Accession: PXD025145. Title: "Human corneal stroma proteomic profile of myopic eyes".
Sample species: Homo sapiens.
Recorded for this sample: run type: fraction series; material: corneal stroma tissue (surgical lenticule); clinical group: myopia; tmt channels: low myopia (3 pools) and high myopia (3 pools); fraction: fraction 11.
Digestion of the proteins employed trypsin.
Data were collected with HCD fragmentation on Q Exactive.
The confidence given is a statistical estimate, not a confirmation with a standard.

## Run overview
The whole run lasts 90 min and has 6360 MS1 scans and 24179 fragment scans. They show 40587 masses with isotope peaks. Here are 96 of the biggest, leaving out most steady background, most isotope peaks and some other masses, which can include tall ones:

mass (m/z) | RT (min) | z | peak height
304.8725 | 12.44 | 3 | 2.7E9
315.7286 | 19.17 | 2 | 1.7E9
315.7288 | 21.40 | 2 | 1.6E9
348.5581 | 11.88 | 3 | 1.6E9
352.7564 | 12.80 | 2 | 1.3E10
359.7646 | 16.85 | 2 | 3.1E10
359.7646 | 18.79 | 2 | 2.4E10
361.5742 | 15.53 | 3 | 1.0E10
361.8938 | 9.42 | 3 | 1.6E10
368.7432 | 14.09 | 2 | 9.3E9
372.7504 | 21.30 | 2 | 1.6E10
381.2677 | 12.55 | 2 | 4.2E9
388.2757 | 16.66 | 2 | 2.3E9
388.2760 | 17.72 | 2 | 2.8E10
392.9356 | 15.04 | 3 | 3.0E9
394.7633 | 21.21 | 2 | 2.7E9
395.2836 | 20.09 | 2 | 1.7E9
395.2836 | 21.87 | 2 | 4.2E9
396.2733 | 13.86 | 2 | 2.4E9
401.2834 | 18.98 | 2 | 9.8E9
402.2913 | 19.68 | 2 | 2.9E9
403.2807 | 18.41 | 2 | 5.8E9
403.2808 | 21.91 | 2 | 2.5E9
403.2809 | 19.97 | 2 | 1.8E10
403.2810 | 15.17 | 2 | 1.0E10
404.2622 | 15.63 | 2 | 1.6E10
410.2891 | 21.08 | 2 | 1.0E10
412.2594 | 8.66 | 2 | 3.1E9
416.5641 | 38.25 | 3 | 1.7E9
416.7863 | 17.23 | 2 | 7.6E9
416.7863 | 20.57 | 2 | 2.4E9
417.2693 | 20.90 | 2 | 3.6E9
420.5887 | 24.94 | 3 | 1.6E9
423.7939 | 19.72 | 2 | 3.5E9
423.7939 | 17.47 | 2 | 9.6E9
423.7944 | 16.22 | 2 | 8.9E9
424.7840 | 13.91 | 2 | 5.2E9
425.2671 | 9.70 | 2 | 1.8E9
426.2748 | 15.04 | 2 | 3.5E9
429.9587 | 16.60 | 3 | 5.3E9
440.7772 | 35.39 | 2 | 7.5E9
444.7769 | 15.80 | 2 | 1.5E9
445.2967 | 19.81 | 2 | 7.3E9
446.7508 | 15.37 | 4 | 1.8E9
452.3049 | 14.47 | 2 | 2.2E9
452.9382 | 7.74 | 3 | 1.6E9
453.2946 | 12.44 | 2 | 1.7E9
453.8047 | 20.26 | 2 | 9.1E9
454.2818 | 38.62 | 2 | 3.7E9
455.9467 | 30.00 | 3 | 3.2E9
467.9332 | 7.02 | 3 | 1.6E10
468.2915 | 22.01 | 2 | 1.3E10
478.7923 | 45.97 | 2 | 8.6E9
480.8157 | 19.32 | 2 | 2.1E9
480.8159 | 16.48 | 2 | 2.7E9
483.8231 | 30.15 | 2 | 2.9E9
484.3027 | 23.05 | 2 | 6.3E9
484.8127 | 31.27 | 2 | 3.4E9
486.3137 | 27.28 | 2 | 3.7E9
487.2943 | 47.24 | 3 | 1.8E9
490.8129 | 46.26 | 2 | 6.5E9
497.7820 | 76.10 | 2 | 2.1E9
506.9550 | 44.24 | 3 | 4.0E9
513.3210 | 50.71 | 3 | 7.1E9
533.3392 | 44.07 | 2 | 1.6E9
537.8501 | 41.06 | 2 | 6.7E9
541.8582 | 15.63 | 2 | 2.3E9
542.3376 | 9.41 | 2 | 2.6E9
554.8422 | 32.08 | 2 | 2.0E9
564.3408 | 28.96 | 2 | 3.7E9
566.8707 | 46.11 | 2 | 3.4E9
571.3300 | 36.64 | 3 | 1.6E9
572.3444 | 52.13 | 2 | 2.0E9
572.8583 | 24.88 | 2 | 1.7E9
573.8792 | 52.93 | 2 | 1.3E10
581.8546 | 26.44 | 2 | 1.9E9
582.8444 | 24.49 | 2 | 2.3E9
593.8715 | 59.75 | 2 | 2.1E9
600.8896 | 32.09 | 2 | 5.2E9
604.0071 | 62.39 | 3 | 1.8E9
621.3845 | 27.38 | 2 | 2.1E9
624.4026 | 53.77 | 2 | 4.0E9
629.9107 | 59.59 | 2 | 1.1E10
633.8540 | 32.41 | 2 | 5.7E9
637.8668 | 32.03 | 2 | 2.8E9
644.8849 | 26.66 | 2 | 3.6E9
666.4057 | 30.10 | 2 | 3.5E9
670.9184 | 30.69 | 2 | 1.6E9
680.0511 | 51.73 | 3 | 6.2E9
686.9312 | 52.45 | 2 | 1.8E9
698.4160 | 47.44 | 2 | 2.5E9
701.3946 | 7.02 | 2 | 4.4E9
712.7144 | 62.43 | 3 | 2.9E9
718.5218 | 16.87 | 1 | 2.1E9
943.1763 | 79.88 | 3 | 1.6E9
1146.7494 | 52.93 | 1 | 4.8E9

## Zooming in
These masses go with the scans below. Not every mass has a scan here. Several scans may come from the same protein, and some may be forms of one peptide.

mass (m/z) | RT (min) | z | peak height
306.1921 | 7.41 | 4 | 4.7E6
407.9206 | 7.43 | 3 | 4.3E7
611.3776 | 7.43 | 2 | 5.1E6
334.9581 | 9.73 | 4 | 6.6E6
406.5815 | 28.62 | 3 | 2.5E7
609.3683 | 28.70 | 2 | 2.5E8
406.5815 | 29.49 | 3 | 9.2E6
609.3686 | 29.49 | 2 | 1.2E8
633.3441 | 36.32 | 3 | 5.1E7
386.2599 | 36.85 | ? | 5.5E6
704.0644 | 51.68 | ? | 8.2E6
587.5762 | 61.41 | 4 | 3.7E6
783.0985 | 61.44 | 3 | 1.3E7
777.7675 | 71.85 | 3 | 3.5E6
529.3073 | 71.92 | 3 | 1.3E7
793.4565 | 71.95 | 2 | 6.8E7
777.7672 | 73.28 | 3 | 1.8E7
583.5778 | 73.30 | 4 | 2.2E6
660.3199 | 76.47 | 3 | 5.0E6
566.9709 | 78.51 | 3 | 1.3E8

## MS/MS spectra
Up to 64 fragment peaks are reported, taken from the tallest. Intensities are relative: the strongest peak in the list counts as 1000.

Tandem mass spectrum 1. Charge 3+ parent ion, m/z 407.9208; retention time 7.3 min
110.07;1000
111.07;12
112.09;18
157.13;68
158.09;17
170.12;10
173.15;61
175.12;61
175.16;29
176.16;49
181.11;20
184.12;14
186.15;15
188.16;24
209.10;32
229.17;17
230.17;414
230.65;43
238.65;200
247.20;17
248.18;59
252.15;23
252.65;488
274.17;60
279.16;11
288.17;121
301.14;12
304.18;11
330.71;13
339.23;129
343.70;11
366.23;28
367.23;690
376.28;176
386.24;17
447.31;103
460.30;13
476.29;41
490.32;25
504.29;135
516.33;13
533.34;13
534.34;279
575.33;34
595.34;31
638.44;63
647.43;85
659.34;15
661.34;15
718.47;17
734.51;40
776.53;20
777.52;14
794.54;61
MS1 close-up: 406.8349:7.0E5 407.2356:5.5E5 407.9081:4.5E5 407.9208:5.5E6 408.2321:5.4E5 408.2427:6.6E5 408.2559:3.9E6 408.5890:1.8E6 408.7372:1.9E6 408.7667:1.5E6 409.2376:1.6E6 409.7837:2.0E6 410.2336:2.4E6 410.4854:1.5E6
Peak annotations: 110.07 immonium H, 181.11 int HA-CO, 184.12 b1²⁺, 209.10 int HA, 230.17 cleaved tag, 252.65 b2²⁺, 279.16 b3-H2O²⁺, 288.17 b3²⁺, 339.23 a1, 367.23 b1, 376.28 y1, 447.31 y2, 476.29 a2, 504.29 b2, 516.33 y3-H2O, 534.34 y3, 575.33 b3, 647.43 y4, 718.47 y5
Putative peptide: (tmt)-HHAISAK(tmt), probability 98%
Source protein: Calnexin (CANX, P27824)

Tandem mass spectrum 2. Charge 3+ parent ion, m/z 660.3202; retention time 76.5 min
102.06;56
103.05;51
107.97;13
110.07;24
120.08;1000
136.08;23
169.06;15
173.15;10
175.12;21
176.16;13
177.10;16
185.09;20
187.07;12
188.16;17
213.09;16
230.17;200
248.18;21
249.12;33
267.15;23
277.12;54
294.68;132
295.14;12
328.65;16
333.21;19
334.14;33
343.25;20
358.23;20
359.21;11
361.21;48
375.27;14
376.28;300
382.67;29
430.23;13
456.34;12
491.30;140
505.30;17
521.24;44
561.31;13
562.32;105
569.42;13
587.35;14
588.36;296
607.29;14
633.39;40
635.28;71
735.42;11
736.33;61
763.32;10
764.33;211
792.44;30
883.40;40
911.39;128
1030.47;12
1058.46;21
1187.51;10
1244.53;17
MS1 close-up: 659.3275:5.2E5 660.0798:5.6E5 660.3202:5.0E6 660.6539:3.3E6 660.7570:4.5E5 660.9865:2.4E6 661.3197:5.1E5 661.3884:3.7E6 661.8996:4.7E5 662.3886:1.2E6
Peak annotations: 102.06 immonium E, 120.08 immonium F, 169.06 int EG-H2O, 185.09 int PD-CO, 187.07 int EG, 213.09 int PD, 230.17 cleaved tag, 249.12 int EF-CO, 267.15 int FF-CO, 277.12 int EF, 294.68 y3²⁺, 295.14 int FF, 333.21 a1, 334.14 int FEG, 359.21 y4-H2O²⁺, 361.21 b1, 376.28 y1, 491.30 y2, 521.24 b2, 588.36 y3, 607.29 a3, 635.28 b3, 735.42 y4, 736.33 a4, 764.33 b4, 792.44 y5, 883.40 a5, 911.39 b5, 1030.47 a6, 1058.46 b6, 1187.51 b7, 1244.53 b8
Putative peptide: (tmt)-MC(cam)NEFFEGFPDK(tmt), probability 99%
Source protein: Protein S100-A4 (S100A4, P26447)

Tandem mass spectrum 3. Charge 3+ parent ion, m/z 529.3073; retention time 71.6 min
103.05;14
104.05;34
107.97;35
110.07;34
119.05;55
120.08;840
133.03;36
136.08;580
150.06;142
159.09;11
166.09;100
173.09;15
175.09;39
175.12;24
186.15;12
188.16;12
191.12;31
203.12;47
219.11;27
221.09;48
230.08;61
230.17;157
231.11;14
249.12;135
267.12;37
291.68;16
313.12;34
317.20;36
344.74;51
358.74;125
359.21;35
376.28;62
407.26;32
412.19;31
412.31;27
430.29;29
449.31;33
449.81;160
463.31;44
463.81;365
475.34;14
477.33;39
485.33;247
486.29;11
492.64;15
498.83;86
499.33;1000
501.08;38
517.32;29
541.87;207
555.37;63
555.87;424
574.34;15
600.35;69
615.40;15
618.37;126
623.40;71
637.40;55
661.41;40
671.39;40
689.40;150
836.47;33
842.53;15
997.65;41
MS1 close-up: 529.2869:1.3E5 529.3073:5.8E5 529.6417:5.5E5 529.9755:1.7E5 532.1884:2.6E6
Peak annotations: 104.05 immonium M, 120.08 immonium F, 136.08 immonium Y, 166.09 y1, 230.17 cleaved tag, 249.12 y2-CH4SO, 313.12 y2, 358.74 b2²⁺, 359.21 b1, 407.26 b3²⁺, 412.19 y3-CH4SO, 463.81 b4²⁺, 499.33 b5²⁺, 555.87 b6²⁺, 637.40 b7²⁺, 997.65 b5
Putative peptide: (tmt)-EK(tmt)PLALYM(ox)F, probability 99%
Source protein: Aldehyde dehydrogenase, dimeric NADP-preferring (ALDH3A1, P30838)

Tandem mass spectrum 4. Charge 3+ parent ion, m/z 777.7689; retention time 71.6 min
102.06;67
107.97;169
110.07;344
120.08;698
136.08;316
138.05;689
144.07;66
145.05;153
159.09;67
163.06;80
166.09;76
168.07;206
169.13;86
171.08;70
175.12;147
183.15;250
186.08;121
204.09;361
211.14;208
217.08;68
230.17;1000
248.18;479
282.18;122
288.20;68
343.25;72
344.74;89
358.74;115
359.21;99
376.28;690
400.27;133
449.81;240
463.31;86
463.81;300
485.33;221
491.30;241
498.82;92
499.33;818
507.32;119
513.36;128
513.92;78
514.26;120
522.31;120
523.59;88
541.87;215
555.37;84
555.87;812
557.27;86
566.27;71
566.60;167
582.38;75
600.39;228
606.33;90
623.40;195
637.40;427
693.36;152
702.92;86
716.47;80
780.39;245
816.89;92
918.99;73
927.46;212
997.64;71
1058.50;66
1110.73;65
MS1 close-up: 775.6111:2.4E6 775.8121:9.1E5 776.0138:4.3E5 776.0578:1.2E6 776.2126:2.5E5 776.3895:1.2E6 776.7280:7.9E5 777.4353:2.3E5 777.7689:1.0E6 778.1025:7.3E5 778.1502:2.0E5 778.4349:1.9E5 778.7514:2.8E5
Against scan 3, this peptide measures about 745.38 Da heavier. The peaks in common include scan 3's b1, b2²⁺, b4²⁺, b5, b5²⁺, b6²⁺ and b7²⁺. Moved by the same mass: that scan's y2 to 1058.50 (y7 here).
Peak annotations: 102.06 immonium E, 120.08 immonium F, 136.08 immonium Y, 183.15 int PL-CO, 211.14 int PL, 230.17 cleaved tag, 282.18 int PLA, 358.74 b2²⁺, 359.21 b1, 376.28 y1, 463.81 b4²⁺, 491.30 y2, 499.33 b5²⁺, 555.87 b6²⁺, 606.33 y3, 637.40 b7²⁺, 693.36 y4, 702.92 b8²⁺, 716.47 b2, 780.39 y5, 927.46 y6, 997.64 b5, 1058.50 y7, 1110.73 b6
Putative peptide: (tmt)-EK(tmt)PLALYMFSSN(deam)DK(tmt), probability 99%
Source protein: Aldehyde dehydrogenase, dimeric NADP-preferring (ALDH3A1, P30838)

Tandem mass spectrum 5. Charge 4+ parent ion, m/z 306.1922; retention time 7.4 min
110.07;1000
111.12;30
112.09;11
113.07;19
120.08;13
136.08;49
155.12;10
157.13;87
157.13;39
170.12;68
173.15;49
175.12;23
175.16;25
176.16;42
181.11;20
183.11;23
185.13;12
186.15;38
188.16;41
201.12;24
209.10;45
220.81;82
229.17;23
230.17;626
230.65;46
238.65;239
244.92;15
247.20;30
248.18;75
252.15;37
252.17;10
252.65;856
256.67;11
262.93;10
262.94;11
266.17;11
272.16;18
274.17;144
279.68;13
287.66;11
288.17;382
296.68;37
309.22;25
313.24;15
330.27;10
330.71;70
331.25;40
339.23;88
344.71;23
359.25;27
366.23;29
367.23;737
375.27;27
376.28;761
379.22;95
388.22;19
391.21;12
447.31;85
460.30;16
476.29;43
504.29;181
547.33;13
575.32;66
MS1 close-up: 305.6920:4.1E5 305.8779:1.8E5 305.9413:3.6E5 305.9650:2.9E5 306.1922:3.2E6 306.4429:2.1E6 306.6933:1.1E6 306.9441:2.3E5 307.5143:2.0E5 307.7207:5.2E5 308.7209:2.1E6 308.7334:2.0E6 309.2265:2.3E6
Same neutral mass as scan 1, in a different charge state and at about the same time. Shared peaks include that scan's b1, b2, b2²⁺, b3, b3²⁺, y1 and y2.
Peak annotations: 110.07 immonium H, 157.13 int AI-CO, 181.11 int HA-CO, 183.11 int IS-H2O, 185.13 int AI, 201.12 int IS, 209.10 int HA, 230.17 cleaved tag, 252.65 b2²⁺, 272.16 int AIS, 288.17 b3²⁺, 339.23 a1, 344.71 b4²⁺, 359.25 y1-NH3, 367.23 b1, 376.28 y1, 379.22 b5-H2O²⁺, 388.22 b5²⁺, 447.31 y2, 476.29 a2, 504.29 b2, 547.33 a3, 575.32 b3
Putative peptide: (tmt)-HHAISAK(tmt), probability 98%
Source protein: Calnexin (CANX, P27824)

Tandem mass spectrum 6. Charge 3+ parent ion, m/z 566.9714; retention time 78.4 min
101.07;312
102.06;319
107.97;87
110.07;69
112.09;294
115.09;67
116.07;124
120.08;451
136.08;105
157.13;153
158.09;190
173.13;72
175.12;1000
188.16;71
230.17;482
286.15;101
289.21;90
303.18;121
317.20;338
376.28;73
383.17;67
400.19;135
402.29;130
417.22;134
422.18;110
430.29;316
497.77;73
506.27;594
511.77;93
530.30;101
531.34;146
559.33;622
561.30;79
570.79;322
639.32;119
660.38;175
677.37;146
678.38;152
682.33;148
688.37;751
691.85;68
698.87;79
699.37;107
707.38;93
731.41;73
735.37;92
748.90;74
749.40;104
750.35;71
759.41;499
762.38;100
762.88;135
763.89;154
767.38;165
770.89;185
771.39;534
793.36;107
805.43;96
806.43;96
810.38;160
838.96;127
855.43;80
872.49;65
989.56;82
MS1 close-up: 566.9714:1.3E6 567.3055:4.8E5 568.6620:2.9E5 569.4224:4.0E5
Peak annotations: none
Putative peptide: no peptide assigned

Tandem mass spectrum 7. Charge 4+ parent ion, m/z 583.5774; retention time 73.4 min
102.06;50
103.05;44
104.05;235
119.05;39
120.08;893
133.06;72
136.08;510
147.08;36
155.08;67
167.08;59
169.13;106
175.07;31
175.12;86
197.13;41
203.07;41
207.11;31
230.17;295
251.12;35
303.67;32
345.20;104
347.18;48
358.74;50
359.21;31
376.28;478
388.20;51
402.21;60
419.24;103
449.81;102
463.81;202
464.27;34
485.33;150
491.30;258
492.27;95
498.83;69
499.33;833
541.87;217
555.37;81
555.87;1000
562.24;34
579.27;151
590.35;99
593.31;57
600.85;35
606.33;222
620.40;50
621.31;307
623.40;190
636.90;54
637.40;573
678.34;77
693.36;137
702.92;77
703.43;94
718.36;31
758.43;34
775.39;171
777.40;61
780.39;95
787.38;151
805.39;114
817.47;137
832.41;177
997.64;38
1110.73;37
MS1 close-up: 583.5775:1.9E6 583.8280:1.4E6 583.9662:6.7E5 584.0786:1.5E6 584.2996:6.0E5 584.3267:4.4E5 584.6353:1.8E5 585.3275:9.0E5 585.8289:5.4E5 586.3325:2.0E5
Same neutral mass as scan 4, in a different charge state, but 2 min later. Recurring here: scan 4's b6²⁺, b7²⁺, b8²⁺, y1, y2, y3, y4 and y5.
Peak annotations: 102.06 immonium E, 104.05 immonium M, 120.08 immonium F, 136.08 immonium Y, 147.08 int SS-CO, 175.07 int SS, 203.07 int SN(deam), 230.17 cleaved tag, 303.67 y3²⁺, 347.18 y4²⁺, 358.74 b2²⁺, 359.21 b1, 376.28 y1, 463.81 b4²⁺, 491.30 y2, 499.33 b5²⁺, 555.87 b6²⁺, 606.33 y3, 637.40 b7²⁺, 693.36 y4, 702.92 b8²⁺, 703.43 b8²⁺ M+1, 780.39 y5, 997.64 b5, 1110.73 b6
Putative peptide: (tmt)-EK(tmt)PLALYMFSSN(deam)DK(tmt), probability 99%
Source protein: Aldehyde dehydrogenase, dimeric NADP-preferring (ALDH3A1, P30838)

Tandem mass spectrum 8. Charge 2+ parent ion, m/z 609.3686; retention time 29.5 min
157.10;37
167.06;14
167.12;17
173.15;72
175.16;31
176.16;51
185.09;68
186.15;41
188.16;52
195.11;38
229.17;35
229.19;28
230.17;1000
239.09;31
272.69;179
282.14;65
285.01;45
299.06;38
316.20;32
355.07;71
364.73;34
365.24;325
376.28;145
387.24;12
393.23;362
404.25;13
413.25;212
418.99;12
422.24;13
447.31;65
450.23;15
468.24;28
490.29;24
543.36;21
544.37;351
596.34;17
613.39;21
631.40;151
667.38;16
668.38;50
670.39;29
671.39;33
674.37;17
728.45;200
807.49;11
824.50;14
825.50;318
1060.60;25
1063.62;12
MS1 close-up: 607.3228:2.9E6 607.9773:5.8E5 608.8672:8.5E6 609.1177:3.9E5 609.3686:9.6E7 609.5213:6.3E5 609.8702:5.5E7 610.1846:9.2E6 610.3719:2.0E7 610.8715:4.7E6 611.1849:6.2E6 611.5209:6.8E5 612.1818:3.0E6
Peak annotations: 157.10 int PS-CO, 167.12 int PP-CO, 185.09 int PS, 195.11 int PP, 230.17 cleaved tag, 282.14 int PPS, 316.20 y4²⁺, 364.73 y5²⁺, 365.24 a1, 376.28 y1, 393.23 b1, 404.25 y6-H2O²⁺, 413.25 y6²⁺, 447.31 y2, 450.23 int PPSPA, 490.29 b2, 544.37 y3, 613.39 y4-H2O, 631.40 y4, 674.37 b4, 728.45 y5, 807.49 y6-H2O, 825.50 y6
Putative peptide: (tmt)-YPPSPAK(tmt), probability 99%
Source protein: Aldehyde dehydrogenase, dimeric NADP-preferring (ALDH3A1, P30838)

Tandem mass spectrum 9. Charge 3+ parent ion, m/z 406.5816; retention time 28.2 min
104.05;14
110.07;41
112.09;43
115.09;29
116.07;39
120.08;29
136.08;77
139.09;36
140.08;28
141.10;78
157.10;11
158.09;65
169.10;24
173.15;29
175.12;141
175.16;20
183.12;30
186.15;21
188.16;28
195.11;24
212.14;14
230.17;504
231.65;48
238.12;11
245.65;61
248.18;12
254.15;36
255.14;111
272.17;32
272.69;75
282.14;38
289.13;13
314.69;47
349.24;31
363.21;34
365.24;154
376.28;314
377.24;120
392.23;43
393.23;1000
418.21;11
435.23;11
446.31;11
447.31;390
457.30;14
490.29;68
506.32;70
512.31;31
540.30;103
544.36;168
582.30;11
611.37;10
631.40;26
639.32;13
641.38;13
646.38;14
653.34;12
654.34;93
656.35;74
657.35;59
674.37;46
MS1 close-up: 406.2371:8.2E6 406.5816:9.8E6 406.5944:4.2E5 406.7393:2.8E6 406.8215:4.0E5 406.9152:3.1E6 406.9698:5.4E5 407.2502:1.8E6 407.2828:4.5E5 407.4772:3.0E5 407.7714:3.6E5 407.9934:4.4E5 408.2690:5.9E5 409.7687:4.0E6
The same neutral mass as scan 8, in a different charge state. Shared peaks include scan 8's b1, b2, b4, y1, y2, y3 and y4.
Peak annotations: 136.08 immonium Y, 141.10 int PA-CO, 169.10 int PA, 195.11 int PP, 230.17 cleaved tag, 272.69 y3²⁺, 282.14 int PPS, 365.24 a1, 376.28 y1, 393.23 b1, 447.31 y2, 490.29 b2, 544.36 y3, 631.40 y4, 646.38 a4, 656.35 b4-H2O, 674.37 b4
Putative peptide: (tmt)-YPPSPAK(tmt), probability 98%
Source protein: Aldehyde dehydrogenase, dimeric NADP-preferring (ALDH3A1, P30838)

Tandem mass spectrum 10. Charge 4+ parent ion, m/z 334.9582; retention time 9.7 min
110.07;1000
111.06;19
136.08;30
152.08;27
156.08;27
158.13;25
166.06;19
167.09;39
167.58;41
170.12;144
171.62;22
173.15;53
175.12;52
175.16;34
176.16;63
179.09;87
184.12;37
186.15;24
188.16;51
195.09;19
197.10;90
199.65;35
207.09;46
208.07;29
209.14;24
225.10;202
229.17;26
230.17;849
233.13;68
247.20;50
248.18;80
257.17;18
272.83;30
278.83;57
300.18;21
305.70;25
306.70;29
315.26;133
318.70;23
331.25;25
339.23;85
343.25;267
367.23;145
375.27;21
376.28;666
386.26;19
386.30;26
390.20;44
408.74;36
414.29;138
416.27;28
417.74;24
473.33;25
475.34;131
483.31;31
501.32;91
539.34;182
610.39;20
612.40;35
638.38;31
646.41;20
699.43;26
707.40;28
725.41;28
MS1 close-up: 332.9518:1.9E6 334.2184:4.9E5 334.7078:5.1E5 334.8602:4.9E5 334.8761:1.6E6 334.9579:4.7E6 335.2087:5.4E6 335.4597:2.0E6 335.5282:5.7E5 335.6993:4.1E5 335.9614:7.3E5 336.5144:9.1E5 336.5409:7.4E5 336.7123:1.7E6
Peak annotations: 110.07 immonium H, 197.10 int SH-CO, 207.09 int SH-H2O, 225.10 int SH, 230.17 cleaved tag, 306.70 y3²⁺, 315.26 a1, 343.25 b1, 376.28 y1, 386.30 a2, 414.29 b2, 473.33 a3, 475.34 y2, 483.31 b3-H2O, 501.32 b3, 610.39 a4, 612.40 y3, 638.38 b4, 699.43 y4, 707.40 b5-H2O, 725.41 b5
Putative peptide: (tmt)-IASHSHVK(tmt), probability 99%
Source protein: RuvB-like 1 (RUVBL1, Q9Y265)

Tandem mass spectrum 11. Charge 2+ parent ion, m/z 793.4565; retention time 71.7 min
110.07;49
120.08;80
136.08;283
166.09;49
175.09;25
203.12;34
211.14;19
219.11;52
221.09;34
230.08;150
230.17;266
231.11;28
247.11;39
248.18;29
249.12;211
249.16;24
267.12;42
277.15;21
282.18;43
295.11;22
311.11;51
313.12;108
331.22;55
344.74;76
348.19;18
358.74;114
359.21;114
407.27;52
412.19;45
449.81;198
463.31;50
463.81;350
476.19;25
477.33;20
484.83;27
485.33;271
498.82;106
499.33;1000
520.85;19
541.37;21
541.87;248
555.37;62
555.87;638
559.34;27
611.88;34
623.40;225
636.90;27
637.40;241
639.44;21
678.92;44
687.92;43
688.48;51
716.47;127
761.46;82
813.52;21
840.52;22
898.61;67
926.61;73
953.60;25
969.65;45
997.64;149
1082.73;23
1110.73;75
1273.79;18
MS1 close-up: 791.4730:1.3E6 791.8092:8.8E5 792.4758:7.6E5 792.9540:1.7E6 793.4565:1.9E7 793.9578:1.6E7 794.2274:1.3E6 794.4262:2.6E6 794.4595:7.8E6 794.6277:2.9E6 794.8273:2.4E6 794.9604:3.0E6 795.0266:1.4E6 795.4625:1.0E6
Same neutral mass as scan 3, at another charge and at about the same time. The peaks in common include that scan's b1, b4²⁺, b5, b5²⁺, b6²⁺, b7²⁺, y1 and y2.
Peak annotations: 120.08 immonium F, 136.08 immonium Y, 166.09 y1, 211.14 int PL, 230.17 cleaved tag, 249.12 y2-CH4SO, 249.16 int LY-CO, 277.15 int LY, 282.18 int PLA, 295.11 y2-H2O, 311.11 int YM(ox), 313.12 y2, 331.22 a1, 348.19 int ALY, 359.21 b1, 412.19 y3-CH4SO, 463.81 b4²⁺, 476.19 y3, 499.33 b5²⁺, 555.87 b6²⁺, 637.40 b7²⁺, 639.44 int K(tmt)PLA, 688.48 a2, 716.47 b2, 761.46 prec-CH4SO²⁺, 813.52 b3, 898.61 a4, 926.61 b4, 969.65 a5, 997.64 b5, 1082.73 a6, 1110.73 b6, 1273.79 b7
Putative peptide: (tmt)-EK(tmt)PLALYM(ox)F, probability 99%
Source protein: Aldehyde dehydrogenase, dimeric NADP-preferring (ALDH3A1, P30838)

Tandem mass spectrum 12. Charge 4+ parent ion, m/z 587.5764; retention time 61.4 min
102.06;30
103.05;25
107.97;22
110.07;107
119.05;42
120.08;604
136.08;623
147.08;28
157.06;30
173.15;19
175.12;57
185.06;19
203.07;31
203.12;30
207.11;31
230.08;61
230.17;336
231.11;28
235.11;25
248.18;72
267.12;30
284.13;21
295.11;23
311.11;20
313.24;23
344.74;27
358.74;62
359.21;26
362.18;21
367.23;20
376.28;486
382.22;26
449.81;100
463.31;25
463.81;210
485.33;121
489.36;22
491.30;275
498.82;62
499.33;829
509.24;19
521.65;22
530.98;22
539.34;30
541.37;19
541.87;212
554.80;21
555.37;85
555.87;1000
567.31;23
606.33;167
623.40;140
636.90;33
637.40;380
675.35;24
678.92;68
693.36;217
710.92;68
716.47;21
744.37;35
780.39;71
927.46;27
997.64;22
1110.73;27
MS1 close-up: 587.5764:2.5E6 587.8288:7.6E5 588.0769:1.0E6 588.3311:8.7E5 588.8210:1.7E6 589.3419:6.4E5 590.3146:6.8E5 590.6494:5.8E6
Relative to scan 4, this peptide measures about 15.99 Da heavier. Shared peaks include that scan's b6²⁺, b7²⁺, y1, y2, y3, y4, y5 and y6. Shifted by that mass, divided by the ion's charge: that scan's b8²⁺ to 710.92.
Peak annotations: 102.06 immonium E, 120.08 immonium F, 136.08 immonium Y, 185.06 int SN(deam)-H2O, 203.07 int SN(deam), 207.11 int FS-CO, 230.17 cleaved tag, 235.11 int FS, 267.12 int M(ox)F-CO, 295.11 int M(ox)F, 311.11 int YM(ox), 358.74 b2²⁺, 359.21 b1, 376.28 y1, 463.81 b4²⁺, 491.30 y2, 499.33 b5²⁺, 555.87 b6²⁺, 606.33 y3, 637.40 b7²⁺, 675.35 y4-H2O, 693.36 y4, 710.92 b8²⁺, 716.47 b2, 780.39 y5, 927.46 y6, 997.64 b5, 1110.73 b6
Putative peptide: (tmt)-EK(tmt)PLALYM(ox)FSSN(deam)DK(tmt), probability 99%
Source protein: Aldehyde dehydrogenase, dimeric NADP-preferring (ALDH3A1, P30838)

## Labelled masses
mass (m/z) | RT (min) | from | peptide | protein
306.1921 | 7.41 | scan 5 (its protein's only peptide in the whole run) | (tmt)-HHAISAK(tmt) | CANX (rests on one peptide)
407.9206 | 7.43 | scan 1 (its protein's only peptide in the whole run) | (tmt)-HHAISAK(tmt) | CANX (rests on one peptide)
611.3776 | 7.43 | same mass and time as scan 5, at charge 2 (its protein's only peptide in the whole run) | (tmt)-HHAISAK(tmt) | CANX (rests on one peptide)
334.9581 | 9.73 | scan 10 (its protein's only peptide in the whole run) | (tmt)-IASHSHVK(tmt) | RUVBL1 (rests on one peptide)
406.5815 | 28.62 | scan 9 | (tmt)-YPPSPAK(tmt) | ALDH3A1
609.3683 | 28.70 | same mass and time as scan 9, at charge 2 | (tmt)-YPPSPAK(tmt) | ALDH3A1
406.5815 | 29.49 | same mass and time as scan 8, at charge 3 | (tmt)-YPPSPAK(tmt) | ALDH3A1
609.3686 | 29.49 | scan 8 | (tmt)-YPPSPAK(tmt) | ALDH3A1
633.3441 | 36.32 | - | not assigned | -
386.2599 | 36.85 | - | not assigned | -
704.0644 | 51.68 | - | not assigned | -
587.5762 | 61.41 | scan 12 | (tmt)-EK(tmt)PLALYM(ox)FSSN(deam)DK(tmt) | ALDH3A1
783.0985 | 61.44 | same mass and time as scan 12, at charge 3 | (tmt)-EK(tmt)PLALYM(ox)FSSN(deam)DK(tmt) | ALDH3A1
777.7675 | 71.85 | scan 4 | (tmt)-EK(tmt)PLALYMFSSN(deam)DK(tmt) | ALDH3A1
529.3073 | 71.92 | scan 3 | (tmt)-EK(tmt)PLALYM(ox)F | ALDH3A1
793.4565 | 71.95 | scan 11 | (tmt)-EK(tmt)PLALYM(ox)F | ALDH3A1
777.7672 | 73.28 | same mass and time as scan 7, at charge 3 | (tmt)-EK(tmt)PLALYMFSSN(deam)DK(tmt) | ALDH3A1
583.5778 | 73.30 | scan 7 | (tmt)-EK(tmt)PLALYMFSSN(deam)DK(tmt) | ALDH3A1
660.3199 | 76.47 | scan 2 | (tmt)-MC(cam)NEFFEGFPDK(tmt) | S100A4
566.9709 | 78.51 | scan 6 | not assigned | -

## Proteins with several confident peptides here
- Scans 3, 4, 7, 8, 9, 11 and 12: 3 peptides of Aldehyde dehydrogenase, dimeric NADP-preferring (ALDH3A1, P30838). These scans cover residues 359-372 and 443-449 of its 453 residues.